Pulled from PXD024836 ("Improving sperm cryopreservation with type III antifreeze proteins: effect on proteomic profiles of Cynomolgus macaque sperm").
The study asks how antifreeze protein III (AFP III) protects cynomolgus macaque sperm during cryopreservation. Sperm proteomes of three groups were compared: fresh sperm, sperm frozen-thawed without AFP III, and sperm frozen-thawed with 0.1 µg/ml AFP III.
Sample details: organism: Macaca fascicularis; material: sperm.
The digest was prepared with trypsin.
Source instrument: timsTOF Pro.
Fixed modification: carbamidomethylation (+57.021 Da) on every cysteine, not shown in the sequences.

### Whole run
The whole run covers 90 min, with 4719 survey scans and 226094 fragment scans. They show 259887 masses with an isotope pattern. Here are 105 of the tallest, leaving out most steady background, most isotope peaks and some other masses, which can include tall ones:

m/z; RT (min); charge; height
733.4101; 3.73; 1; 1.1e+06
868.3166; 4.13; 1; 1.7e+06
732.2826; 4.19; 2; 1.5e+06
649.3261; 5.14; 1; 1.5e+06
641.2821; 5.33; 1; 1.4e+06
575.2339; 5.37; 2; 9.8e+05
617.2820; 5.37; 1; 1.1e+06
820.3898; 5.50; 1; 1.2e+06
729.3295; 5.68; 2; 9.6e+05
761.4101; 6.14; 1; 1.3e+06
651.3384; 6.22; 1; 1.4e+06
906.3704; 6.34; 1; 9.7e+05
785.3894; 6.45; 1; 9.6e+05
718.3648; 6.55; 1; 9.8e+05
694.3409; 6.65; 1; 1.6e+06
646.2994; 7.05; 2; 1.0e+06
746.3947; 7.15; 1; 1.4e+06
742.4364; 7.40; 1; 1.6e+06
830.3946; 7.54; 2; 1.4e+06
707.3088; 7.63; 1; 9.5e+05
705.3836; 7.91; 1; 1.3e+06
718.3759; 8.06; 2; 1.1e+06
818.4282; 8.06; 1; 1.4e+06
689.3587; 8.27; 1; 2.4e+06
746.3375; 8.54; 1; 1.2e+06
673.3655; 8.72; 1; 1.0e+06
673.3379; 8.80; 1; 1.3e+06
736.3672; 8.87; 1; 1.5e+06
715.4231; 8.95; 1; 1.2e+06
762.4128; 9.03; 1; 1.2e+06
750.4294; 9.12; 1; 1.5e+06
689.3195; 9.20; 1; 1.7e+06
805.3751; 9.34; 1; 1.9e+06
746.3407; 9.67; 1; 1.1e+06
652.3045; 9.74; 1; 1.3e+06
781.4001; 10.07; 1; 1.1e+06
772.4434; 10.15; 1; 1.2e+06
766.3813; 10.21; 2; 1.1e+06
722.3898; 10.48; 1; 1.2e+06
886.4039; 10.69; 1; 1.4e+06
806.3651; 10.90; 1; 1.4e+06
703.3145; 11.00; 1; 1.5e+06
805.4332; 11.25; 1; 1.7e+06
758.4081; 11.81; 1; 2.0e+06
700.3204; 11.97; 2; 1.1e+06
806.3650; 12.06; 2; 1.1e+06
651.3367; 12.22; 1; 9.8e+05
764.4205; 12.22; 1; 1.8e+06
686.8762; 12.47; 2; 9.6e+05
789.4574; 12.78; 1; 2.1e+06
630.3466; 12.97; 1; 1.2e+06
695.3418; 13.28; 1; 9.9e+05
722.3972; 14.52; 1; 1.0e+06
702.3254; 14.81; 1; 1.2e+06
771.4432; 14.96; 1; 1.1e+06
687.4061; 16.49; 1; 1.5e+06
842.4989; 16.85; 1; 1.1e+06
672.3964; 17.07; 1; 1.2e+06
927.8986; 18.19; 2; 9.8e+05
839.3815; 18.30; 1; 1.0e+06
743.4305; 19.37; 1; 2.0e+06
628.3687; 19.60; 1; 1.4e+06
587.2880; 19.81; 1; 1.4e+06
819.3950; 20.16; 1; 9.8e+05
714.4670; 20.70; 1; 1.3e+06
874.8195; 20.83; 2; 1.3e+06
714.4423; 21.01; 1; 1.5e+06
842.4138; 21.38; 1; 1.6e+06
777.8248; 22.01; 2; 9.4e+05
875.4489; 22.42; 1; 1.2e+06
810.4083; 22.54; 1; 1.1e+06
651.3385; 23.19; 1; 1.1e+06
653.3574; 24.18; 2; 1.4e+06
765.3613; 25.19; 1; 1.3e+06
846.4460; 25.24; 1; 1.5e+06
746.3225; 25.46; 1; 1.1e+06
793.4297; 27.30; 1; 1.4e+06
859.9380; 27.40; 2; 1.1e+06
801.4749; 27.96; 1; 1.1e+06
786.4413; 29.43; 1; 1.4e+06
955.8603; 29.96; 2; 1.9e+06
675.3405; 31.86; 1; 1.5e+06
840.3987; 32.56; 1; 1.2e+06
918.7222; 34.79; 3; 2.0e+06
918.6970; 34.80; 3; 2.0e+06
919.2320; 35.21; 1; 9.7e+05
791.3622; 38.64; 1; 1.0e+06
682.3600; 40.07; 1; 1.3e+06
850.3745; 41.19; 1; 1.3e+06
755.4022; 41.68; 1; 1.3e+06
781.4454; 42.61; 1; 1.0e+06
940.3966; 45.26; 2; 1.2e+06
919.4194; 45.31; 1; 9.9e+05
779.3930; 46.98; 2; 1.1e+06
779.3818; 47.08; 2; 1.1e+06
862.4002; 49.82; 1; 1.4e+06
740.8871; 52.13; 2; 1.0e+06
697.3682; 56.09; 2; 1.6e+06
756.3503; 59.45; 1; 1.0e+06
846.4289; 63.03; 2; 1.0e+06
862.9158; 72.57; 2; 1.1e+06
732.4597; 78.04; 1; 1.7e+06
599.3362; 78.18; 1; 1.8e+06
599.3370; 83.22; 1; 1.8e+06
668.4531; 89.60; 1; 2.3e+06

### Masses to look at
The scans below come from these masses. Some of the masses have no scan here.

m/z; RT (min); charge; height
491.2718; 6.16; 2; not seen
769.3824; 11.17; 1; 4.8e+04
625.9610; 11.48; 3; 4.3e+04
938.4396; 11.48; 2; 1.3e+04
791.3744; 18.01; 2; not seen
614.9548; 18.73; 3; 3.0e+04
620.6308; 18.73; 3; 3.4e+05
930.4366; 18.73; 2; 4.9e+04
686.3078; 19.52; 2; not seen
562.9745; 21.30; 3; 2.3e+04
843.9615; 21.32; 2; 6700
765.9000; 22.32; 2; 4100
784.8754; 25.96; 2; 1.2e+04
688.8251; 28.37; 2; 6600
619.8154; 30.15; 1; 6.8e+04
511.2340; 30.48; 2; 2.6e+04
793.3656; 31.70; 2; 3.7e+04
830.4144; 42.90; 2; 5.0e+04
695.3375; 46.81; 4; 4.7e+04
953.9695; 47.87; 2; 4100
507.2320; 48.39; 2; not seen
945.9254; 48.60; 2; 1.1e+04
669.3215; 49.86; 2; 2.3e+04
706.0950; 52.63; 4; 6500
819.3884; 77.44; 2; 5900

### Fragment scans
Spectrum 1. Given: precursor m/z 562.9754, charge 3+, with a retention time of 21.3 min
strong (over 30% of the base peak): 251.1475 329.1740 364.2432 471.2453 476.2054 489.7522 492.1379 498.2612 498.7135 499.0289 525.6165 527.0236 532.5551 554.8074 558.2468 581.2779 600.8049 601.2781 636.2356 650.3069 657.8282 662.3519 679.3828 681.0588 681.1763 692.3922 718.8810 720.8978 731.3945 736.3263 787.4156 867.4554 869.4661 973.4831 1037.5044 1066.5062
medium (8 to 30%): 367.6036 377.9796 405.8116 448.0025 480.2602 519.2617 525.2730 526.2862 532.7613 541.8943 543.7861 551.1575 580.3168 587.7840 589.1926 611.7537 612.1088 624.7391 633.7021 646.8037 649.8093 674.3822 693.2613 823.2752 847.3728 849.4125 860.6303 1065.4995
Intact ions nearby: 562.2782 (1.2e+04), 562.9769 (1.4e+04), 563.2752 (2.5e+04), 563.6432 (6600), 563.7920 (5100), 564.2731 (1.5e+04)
Marked peaks: y7+ = 867.4554, y8++ = 498.2612, y9++ = 554.8074, y11++ = 662.3519, y12++ = 718.8810, y13++ = 787.4156, b2+ = 251.1475, b6+ = 692.3922, b9++ = 543.7861, b10++ = 600.8049, b11++ = 657.8282, y8-NH3++ = 489.7522, b6-H2O+ = 674.3822
Putative peptide: LHISQLQHENNILK, 0.99

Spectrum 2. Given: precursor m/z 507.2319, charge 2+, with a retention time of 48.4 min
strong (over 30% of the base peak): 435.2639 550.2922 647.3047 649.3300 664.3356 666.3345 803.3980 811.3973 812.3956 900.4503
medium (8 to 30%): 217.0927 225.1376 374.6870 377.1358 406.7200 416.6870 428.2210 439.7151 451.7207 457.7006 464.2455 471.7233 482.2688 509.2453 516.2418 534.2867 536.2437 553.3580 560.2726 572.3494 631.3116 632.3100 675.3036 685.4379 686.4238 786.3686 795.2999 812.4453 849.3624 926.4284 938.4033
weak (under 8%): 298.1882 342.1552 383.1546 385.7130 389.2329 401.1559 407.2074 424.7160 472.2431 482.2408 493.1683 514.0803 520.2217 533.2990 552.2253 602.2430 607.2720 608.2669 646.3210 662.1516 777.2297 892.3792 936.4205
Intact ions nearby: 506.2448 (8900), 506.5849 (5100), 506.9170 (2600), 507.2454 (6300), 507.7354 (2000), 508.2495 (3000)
Marked peaks: y3+ = 435.2639, y4+ = 550.2922, y5+ = 664.3356, y6+ = 811.3973, y7+ = 926.4284, y5-H2O+ = 646.3210, y5-NH3+ = 647.3047
Putative peptide: SDFNDFIR, 0.99

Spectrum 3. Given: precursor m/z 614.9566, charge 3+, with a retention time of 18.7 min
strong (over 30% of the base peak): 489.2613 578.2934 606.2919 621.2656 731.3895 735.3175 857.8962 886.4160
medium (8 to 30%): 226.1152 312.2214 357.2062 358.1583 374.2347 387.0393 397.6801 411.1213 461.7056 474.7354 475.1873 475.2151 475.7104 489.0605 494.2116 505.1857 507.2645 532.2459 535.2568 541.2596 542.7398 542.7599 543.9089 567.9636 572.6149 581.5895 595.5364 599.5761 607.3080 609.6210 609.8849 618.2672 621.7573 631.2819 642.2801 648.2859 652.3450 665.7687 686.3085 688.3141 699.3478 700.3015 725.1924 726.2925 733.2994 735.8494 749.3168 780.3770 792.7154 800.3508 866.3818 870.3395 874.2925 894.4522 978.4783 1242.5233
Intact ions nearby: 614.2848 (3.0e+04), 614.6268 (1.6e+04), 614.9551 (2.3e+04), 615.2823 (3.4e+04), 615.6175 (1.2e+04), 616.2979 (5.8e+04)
Marked peaks: y3+ = 374.2347, y4+ = 489.2613, y6+ = 731.3895, y7+ = 894.4522, y14++ = 857.8962, y15++ = 886.4160, b6+ = 606.2919, b9++ = 475.2151, b11++ = 621.2656, b13++ = 735.3175, y3-NH3+ = 357.2062, y8-NH3+ = 978.4783, b5-H2O++ = 226.1152, int EID = 358.1583
Putative peptide: AGDKPHMQ[Ammonia-loss]TYEIDLNK, 0.60; other, 0.40

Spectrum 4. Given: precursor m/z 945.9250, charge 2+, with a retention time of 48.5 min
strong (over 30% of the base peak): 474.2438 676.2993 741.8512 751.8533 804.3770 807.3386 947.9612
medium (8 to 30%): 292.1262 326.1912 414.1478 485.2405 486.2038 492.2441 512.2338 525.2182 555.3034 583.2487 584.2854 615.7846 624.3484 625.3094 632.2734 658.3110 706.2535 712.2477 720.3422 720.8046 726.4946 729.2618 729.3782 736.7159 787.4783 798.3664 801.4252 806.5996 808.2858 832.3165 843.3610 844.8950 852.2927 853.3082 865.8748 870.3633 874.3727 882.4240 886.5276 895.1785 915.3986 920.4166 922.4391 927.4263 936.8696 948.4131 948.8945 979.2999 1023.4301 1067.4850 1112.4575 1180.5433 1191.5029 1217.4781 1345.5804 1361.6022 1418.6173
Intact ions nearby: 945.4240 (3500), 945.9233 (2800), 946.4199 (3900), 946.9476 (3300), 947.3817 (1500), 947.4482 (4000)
Marked peaks: nothing assigned
Putative peptide: unidentified

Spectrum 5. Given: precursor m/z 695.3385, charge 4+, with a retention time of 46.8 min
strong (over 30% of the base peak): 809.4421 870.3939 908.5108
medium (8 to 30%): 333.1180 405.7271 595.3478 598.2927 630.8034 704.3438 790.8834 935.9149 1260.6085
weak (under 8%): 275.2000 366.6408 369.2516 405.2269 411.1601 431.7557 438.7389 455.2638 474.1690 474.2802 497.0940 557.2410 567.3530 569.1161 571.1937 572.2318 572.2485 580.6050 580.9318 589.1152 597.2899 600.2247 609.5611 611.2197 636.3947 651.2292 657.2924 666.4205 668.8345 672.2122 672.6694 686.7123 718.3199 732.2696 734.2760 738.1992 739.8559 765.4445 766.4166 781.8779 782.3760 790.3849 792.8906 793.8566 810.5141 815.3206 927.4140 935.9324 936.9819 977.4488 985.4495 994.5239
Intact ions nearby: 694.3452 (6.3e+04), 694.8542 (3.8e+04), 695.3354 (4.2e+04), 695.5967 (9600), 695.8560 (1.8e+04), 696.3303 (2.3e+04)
Marked peaks: y2+ = 275.2000, y5+ = 636.3947, y6+ = 765.4445, y10+ = 1260.6085, y10++ = 630.8034, y11++ = 704.3438, y12++ = 739.8559, y13++ = 790.3849, y14++ = 870.3939, y14+++ = 580.6050, y15++ = 935.9324, y16++ = 985.4495, y16+++ = 657.2924, b3+ = 369.2516, b5+ = 595.3478, b7+ = 809.4421, b7++ = 405.2269, b8+ = 908.5108, y7-H2O++ = 438.7389, y13-NH3++ = 781.8779, y15-NH3++ = 927.4140, a5+ = 567.3530, int CTA = 333.1180, y13-NH3++ isotope = 782.3760, y13++ isotope = 790.8834
Putative peptide: LVRPEVDVMCTAFHDNEETFLKK, 0.90

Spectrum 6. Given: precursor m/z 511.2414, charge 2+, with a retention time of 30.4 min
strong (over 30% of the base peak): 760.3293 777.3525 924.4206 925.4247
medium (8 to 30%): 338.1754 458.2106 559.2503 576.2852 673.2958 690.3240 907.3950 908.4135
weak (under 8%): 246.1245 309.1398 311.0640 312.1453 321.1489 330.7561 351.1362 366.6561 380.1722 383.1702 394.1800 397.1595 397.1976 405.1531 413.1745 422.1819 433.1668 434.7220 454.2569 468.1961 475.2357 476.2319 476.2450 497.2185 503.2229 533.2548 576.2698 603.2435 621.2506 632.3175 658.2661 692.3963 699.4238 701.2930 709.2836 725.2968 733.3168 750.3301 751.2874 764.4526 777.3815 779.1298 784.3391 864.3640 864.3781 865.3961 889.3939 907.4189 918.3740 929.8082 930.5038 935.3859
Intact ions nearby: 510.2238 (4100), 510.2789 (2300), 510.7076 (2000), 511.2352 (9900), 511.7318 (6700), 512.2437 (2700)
Marked peaks: y2+ = 338.1754, y3+ = 475.2357, y4+ = 576.2852, y5+ = 690.3240, y6+ = 777.3525, y7+ = 924.4206, y2-NH3+ = 321.1489, y3-NH3+ = 458.2106, y4-NH3+ = 559.2503, y5-NH3+ = 673.2958, y6-NH3+ = 760.3293, y6-H2O++ = 380.1722, y7-NH3+ = 907.3950, y7+ isotope = 925.4247
Putative peptide: PFSNTHYR, 0.99

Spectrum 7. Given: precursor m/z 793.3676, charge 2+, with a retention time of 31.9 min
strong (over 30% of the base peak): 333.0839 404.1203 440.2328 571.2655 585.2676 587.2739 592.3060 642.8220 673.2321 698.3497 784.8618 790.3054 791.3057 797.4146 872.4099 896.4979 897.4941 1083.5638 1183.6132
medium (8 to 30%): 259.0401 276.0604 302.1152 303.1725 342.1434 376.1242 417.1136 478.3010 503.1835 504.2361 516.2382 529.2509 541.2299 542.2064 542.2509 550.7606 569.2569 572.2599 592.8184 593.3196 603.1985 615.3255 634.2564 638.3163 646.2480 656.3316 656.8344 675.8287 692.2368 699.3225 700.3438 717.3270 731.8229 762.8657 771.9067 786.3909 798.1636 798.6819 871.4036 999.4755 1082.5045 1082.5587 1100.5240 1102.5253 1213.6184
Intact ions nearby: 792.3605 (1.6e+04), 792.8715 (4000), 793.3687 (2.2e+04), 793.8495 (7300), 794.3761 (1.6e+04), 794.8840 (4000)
Marked peaks: y2+ = 303.1725, y3+ = 440.2328, y4+ = 571.2655, y7+ = 871.4036, y8+ = 999.4755, y9+ = 1100.5240, y9++ = 550.7606, y10+ = 1213.6184, y11++ = 642.8220, y12++ = 700.3438, b2+ = 302.1152, b5+ = 587.2739, y9-H2O+ = 1082.5045, y9-NH3++ = 542.2509, b5-H2O+ = 569.2569, precursor-NH3++ = 784.8618
Putative peptide: WDALTQTQAMHQR, 0.99

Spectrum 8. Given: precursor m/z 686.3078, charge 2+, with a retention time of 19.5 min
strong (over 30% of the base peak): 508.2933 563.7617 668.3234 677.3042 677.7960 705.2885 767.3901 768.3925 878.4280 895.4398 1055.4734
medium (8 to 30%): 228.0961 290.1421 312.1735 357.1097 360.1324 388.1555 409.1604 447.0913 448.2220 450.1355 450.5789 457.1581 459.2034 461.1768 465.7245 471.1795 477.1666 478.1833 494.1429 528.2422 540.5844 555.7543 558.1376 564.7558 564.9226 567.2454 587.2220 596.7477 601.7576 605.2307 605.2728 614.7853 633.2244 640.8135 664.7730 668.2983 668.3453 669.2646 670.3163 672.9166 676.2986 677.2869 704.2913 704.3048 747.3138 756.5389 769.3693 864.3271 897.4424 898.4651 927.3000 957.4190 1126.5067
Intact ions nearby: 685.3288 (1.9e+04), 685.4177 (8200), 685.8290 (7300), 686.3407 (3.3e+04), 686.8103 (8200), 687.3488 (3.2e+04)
Marked peaks: y2+ = 312.1735, y4+ = 508.2933, y5+ = 668.3234, y6+ = 767.3901, y7+ = 895.4398, y7++ = 448.2220, y8+ = 1055.4734, y8++ = 528.2422, y9+ = 1126.5067, y9++ = 563.7617, b5+ = 477.1666, b6+ = 605.2307, b7+ = 704.3048, b8+ = 864.3271, y7-NH3+ = 878.4280, y10-H2O++ = 605.2728, b3-H2O+ = 228.0961, b6-H2O+ = 587.2220, a7+ = 676.2986, precursor-H2O++ = 677.3042, precursor-NH3++ = 677.7960, int ACQ = 360.1324, int TACQ = 461.1768
Putative peptide: SGTACQVCPVHR, 0.99

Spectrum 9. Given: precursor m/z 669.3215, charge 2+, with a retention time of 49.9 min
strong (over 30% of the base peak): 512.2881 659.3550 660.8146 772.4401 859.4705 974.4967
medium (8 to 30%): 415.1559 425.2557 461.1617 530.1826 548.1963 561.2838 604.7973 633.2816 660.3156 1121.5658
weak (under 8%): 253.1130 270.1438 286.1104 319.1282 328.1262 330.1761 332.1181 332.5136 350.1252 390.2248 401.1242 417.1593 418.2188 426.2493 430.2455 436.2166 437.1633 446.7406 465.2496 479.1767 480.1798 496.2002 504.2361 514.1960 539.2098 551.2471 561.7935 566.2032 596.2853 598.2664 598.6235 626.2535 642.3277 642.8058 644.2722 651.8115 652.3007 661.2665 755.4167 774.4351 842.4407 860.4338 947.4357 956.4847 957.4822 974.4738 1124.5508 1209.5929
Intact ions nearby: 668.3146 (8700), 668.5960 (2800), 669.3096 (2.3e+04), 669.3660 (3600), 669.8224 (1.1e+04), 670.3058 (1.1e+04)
Marked peaks: y3+ = 425.2557, y4+ = 512.2881, y5+ = 659.3550, y6+ = 772.4401, y7+ = 859.4705, y8+ = 974.4967, y9+ = 1121.5658, y9++ = 561.2838, y10++ = 604.7973, b4+ = 479.1767, b5+ = 566.2032, y5-NH3+ = 642.3277, y6-NH3+ = 755.4167, y7-NH3+ = 842.4407, y8-H2O+ = 956.4847, y10-NH3++ = 596.2853, b4-H2O+ = 461.1617, b5-H2O+ = 548.1963, precursor-H2O++ = 660.3156, precursor-NH3++ = 660.8146, int SFDS = 437.1633
Putative peptide: ESFDSIFSHLR, 0.99

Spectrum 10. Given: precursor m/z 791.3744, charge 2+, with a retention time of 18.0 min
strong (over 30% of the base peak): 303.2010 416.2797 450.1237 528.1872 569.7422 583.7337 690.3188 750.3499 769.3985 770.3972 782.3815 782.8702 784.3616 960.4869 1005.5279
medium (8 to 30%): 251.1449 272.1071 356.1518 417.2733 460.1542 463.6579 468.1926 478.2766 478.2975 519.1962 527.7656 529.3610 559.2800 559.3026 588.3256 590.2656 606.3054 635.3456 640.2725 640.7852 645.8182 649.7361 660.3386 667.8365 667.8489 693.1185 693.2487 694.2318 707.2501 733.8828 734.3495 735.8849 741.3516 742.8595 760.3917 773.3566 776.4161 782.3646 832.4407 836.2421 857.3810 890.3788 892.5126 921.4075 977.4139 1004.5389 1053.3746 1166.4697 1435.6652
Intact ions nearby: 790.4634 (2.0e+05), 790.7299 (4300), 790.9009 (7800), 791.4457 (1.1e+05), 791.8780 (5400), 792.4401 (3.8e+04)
Marked peaks: y3+ = 303.2010, y4+ = 416.2797, y5+ = 529.3610, y9+ = 1004.5389, y12++ = 667.8489, b4+ = 450.1237, b6+ = 693.2487, b9+ = 1053.3746, b10+ = 1166.4697, b10++ = 583.7337, b11++ = 640.2725, b13+ = 1435.6652, precursor-H2O++ = 782.3815, precursor-NH3++ = 782.8702
Putative peptide: CSSDKDTCVLLVGK, 0.99

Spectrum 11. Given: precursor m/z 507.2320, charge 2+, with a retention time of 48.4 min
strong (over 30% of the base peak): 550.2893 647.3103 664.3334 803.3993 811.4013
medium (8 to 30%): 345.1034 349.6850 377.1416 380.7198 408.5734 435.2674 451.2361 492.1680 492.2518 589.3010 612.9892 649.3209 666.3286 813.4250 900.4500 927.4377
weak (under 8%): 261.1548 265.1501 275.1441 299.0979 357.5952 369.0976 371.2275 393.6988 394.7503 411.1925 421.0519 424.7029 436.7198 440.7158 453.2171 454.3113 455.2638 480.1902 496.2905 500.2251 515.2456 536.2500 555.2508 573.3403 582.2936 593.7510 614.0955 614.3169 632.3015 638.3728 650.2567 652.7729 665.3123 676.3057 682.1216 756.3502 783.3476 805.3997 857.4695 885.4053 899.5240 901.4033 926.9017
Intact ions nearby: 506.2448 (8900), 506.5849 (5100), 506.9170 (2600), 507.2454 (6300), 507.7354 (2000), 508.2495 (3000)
The same precursor as scan 2 and at about the same time. Shared peaks include scan 2's y3+, y4+, y5+ and y6+.
Marked peaks: y3+ = 435.2674, y4+ = 550.2893, y5+ = 664.3334, y6+ = 811.4013, y5-NH3+ = 647.3103
Putative peptide: SDFNDFIR, 0.95

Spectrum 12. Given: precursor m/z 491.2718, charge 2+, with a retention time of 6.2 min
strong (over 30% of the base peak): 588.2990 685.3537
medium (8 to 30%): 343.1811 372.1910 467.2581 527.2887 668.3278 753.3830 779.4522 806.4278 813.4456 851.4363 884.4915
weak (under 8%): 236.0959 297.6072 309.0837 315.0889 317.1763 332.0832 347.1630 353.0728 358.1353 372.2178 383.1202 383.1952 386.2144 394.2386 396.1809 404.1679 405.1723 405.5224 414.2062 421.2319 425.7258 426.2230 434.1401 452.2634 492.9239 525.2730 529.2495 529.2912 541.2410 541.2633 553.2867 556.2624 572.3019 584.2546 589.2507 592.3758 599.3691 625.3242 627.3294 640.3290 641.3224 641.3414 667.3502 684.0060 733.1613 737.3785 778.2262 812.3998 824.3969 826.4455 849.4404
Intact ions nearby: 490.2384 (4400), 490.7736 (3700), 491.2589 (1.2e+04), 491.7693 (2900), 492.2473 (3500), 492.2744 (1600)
Marked peaks: y5+ = 588.2990, y6+ = 685.3537, y6++ = 343.1811, y7+ = 813.4456, y8+ = 884.4915, b4+ = 394.2386, y3-H2O+ = 386.2144, y6-H2O+ = 667.3502, y6-NH3+ = 668.3278
Putative peptide: PAKPPSTQR, 0.98

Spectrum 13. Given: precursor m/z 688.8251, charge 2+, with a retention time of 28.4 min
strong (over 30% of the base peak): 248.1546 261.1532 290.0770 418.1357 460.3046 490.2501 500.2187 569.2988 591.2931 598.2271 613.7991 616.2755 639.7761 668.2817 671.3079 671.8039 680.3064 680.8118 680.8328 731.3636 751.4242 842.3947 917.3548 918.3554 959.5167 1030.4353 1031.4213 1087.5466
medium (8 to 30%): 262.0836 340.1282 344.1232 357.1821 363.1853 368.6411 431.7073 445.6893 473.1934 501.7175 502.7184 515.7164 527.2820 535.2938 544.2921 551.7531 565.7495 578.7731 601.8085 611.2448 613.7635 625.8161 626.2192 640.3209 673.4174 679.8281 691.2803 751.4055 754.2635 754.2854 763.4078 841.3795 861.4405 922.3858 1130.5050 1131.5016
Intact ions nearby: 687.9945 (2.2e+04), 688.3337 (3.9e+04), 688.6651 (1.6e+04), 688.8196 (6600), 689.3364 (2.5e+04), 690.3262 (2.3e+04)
Marked peaks: y2+ = 248.1546, y4+ = 460.3046, y6+ = 751.4242, y8+ = 959.5167, y9++ = 544.2921, b2+ = 290.0770, b3+ = 418.1357, b5+ = 626.2192, b6+ = 754.2854, b7+ = 917.3548, b8+ = 1030.4353, b8++ = 515.7164, y9-H2O++ = 535.2938, b6-H2O++ = 368.6411, a2+ = 262.0836, precursor-H2O++ = 679.8281, precursor-NH3++ = 680.3064, int AHQY = 500.2187, precursor-NH3++ isotope = 680.8118
Putative peptide: CEQAHQYLVTK, 0.99

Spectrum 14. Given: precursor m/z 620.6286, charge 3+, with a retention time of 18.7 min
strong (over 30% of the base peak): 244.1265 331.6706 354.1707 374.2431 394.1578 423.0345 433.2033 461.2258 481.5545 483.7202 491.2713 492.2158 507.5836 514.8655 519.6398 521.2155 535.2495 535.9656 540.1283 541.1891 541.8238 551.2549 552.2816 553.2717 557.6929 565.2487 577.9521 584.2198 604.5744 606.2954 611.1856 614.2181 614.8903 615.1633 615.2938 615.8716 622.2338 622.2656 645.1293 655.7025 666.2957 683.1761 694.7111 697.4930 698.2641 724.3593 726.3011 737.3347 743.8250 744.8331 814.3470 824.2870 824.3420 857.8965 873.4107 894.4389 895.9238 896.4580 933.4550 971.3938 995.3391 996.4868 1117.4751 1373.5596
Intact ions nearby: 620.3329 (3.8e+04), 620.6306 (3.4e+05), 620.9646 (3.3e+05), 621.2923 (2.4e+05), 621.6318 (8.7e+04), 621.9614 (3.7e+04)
Marked peaks: y3+ = 374.2431, y7+ = 894.4389, b6+ = 606.2954, b7+ = 737.3347, b8++ = 433.2033, b9++ = 483.7202, b10++ = 565.2487, b13++ = 743.8250, y2-NH3+ = 244.1265, y9-H2O++ = 553.2717, y14-NH3++ = 857.8965, b4-H2O+ = 354.1707, int TYE = 394.1578, int YEID = 521.2155
Putative peptide: AGDKPHMQTYEIDLNK, 0.90

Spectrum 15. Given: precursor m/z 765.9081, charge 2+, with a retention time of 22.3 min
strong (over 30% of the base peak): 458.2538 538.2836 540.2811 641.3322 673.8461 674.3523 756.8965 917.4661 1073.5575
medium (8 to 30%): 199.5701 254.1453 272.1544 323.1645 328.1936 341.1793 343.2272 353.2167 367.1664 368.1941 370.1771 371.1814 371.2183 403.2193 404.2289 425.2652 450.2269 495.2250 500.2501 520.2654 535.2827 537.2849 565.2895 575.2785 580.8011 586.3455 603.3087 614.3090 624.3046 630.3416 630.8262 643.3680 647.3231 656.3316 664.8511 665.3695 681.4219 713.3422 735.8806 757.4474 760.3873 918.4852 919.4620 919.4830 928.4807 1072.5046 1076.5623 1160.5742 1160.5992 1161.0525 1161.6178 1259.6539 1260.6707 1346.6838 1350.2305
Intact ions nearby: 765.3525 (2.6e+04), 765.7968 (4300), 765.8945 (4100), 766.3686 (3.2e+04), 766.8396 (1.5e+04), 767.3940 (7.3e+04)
Marked peaks: y3+ = 403.2193, y4+ = 540.2811, y5+ = 641.3322, y7+ = 917.4661, y9+ = 1073.5575, y9++ = 537.2849, y10+ = 1160.5992, y10++ = 580.8011, y11+ = 1259.6539, y11++ = 630.3416, y12+ = 1346.6838, y12++ = 673.8461, b3+ = 272.1544, b4+ = 371.2183, b5+ = 458.2538, y5-NH3+ = 624.3046, y7-H2O++ = 450.2269, y8-NH3++ = 500.2501, y12-H2O++ = 664.8511, b3-H2O+ = 254.1453, b4-H2O+ = 353.2167, a4+ = 343.2272, precursor-H2O++ = 756.8965, int THQ = 367.1664, int THQQ = 495.2250, y12++ isotope = 674.3523
Putative peptide: ALSVSGVYLTHQQK, 0.99

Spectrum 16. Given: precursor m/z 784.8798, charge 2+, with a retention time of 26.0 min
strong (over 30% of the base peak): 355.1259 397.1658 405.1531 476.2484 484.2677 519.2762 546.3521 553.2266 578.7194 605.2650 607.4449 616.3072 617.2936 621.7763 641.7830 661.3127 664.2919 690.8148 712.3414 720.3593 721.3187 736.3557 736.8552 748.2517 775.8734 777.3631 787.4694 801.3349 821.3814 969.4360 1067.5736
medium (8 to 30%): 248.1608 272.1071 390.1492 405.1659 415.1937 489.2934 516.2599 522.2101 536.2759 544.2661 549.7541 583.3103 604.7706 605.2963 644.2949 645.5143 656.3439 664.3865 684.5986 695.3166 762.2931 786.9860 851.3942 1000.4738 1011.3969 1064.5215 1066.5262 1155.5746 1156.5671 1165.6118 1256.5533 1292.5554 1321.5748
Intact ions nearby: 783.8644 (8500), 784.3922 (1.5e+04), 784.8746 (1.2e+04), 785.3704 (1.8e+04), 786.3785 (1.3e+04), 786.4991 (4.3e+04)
Marked peaks: y2+ = 248.1608, y4+ = 489.2934, y14++ = 736.3557, b4+ = 415.1937, b12++ = 604.7706, b13++ = 661.3127, precursor-H2O++ = 775.8734, y14++ isotope = 736.8552
Putative peptide: PPGYVGHEEGGQLTK, 0.25; other, 0.75

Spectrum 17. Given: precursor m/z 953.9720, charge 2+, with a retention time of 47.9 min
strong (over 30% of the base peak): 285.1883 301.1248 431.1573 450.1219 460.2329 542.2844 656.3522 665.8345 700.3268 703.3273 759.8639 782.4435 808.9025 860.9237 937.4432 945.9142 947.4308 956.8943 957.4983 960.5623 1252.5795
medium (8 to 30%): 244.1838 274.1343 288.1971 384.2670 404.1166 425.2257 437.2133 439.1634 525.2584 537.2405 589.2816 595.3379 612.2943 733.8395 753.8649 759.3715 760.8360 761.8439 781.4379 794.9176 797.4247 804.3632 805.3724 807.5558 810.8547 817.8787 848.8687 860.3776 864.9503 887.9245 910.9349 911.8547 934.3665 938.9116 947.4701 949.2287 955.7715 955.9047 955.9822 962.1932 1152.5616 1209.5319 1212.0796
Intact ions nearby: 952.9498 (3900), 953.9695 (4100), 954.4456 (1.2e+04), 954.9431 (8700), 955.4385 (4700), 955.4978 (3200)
Marked peaks: nothing assigned
Putative peptide: no confident match

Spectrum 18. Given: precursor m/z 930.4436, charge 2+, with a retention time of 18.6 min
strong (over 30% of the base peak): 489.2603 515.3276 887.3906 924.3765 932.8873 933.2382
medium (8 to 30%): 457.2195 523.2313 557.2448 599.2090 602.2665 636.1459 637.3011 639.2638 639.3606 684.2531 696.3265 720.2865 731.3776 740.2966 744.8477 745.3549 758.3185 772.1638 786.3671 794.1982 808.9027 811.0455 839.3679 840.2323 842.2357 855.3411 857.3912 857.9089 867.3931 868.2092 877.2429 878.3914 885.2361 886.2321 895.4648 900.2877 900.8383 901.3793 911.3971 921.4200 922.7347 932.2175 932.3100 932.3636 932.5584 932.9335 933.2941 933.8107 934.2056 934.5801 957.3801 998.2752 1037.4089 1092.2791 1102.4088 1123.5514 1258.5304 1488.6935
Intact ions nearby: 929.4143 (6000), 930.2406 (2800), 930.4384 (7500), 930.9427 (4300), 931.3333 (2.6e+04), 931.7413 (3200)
Marked peaks: y4+ = 489.2603, y6+ = 731.3776, y9+ = 1123.5514, y11++ = 696.3265, y12+ = 1488.6935, y12++ = 744.8477, y13++ = 808.9027, b11+ = 1258.5304, b15++ = 857.3912, y14-NH3++ = 857.9089, precursor-H2O++ = 921.4200
Putative peptide: AGDKPHMQTYEIDLNK, 0.90

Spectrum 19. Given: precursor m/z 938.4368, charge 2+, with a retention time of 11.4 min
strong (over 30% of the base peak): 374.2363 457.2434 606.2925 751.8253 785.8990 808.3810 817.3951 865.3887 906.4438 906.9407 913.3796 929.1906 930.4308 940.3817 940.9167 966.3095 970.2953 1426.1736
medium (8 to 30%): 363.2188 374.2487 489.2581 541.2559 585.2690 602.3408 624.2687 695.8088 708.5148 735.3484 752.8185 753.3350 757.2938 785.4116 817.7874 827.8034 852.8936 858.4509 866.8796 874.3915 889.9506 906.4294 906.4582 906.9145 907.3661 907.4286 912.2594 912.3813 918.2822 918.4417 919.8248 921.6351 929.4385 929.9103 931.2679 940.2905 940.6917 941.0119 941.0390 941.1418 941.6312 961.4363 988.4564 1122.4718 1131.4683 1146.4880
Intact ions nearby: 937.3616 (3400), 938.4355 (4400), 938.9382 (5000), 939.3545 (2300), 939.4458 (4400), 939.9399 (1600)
Compared with scan 14, the neutral mass is about 16.00 Da heavier. Shared peaks include that scan's b6+ and y3+. Shifted by that mass, divided by the ion's charge: scan 14's b7+ to 753.3350, b13++ to 751.8253.
Marked peaks: y3+ = 374.2363, y4+ = 489.2581, y5+ = 602.3408, b6+ = 606.2925, b7+ = 753.3350, b13++ = 751.8253, b14++ = 808.3810, b15++ = 865.3887, y11-NH3++ = 695.8088, precursor-CH4SO++ = 906.4438, precursor-H2O++ = 929.4385, precursor-NH3++ = 929.9103
Putative peptide: AGDKPHM[Oxidation]QTYEIDLNK, 0.90

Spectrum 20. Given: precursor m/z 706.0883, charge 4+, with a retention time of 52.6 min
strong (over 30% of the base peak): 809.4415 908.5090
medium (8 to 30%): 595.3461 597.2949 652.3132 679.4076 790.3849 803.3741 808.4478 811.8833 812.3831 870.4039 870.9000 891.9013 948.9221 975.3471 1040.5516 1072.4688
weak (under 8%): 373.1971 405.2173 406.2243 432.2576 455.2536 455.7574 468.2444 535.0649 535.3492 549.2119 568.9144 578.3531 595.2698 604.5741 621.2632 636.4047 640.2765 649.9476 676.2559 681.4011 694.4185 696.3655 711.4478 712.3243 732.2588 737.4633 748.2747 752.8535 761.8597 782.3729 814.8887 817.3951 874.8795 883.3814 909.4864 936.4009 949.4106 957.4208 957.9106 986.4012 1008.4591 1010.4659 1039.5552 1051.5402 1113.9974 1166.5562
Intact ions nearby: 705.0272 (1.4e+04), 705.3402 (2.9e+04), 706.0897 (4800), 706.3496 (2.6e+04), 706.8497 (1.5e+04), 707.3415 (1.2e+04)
Against scan 5, the neutral mass is about 43.00 Da heavier. Recurring here: scan 5's b5+, b7+ and b8+. Shifted by that mass, divided by the ion's charge: that scan's y5+ to 679.4076, y6+ to 808.4478, y10++ to 652.3132, y13++ to 811.8833, y14++ to 891.9013.
Marked peaks: y4+ = 578.3531, y5+ = 679.4076, y6+ = 808.4478, y8+ = 1051.5402, y9+ = 1166.5562, y10++ = 652.3132, y13++ = 811.8833, y14++ = 891.9013, y15++ = 957.4208, y18++ = 1113.9974, y21+++ = 870.4039, b5+ = 595.3461, b6+ = 694.4185, b7+ = 809.4415, b8+ = 908.5090, b9+ = 1039.5552, y12-NH3++ = 752.8535, y13-NH3++ = 803.3741, y14-NH3++ = 883.3814, y15-NH3++ = 948.9221, int FLK[Carbamyl] = 432.2576, y13++ isotope = 812.3831
Putative peptide: LVRPEVDVMCTAFHDNEETFLK[Carbamyl]K, 0.80; other, 0.20

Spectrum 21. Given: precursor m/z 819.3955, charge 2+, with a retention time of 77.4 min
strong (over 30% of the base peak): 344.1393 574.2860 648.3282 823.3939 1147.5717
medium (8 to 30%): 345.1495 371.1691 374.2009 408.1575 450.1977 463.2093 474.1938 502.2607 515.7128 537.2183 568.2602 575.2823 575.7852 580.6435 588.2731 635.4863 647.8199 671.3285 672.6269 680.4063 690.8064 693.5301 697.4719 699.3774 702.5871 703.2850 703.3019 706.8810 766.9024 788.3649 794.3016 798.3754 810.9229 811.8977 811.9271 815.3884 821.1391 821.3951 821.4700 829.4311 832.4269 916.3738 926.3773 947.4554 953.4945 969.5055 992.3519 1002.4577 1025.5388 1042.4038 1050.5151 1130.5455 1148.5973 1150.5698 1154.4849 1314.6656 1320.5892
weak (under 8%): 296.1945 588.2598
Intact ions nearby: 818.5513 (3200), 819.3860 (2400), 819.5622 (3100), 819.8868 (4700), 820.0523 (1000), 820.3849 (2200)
Marked peaks: y4+ = 450.1977, y7+ = 823.3939, y9+ = 1050.5151, y10+ = 1147.5717, y10++ = 574.2860, y11++ = 647.8199, b3+ = 344.1393, b5+ = 588.2598, b7+ = 815.3884, y10-NH3+ = 1130.5455, int LPY = 374.2009, int DFPN = 474.1938
Putative peptide: DLDFPNLPYLMDGK, 0.75; other, 0.25

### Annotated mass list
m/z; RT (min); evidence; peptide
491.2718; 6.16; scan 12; PAKPPSTQR
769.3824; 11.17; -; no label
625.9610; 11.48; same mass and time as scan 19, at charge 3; AGDKPHM[Oxidation]QTYEIDLNK
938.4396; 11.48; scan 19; AGDKPHM[Oxidation]QTYEIDLNK
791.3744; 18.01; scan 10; CSSDKDTCVLLVGK
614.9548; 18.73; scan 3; AGDKPHMQ[Ammonia-loss]TYEIDLNK (uncertain)
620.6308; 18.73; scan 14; AGDKPHMQTYEIDLNK
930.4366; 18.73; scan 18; AGDKPHMQTYEIDLNK
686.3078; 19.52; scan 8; SGTACQVCPVHR
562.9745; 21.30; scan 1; LHISQLQHENNILK
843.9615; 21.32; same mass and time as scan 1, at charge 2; LHISQLQHENNILK
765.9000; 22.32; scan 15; ALSVSGVYLTHQQK
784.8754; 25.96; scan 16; PPGYVGHEEGGQLTK (only a guess)
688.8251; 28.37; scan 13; CEQAHQYLVTK
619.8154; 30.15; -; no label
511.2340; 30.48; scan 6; PFSNTHYR
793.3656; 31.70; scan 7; WDALTQTQAMHQR
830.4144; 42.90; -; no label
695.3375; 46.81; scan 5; LVRPEVDVMCTAFHDNEETFLKK
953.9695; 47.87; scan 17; no label
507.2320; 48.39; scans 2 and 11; SDFNDFIR
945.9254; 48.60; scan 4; no label
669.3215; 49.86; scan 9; ESFDSIFSHLR
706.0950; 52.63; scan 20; LVRPEVDVMCTAFHDNEETFLK[Carbamyl]K (uncertain)
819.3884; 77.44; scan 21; DLDFPNLPYLMDGK (uncertain)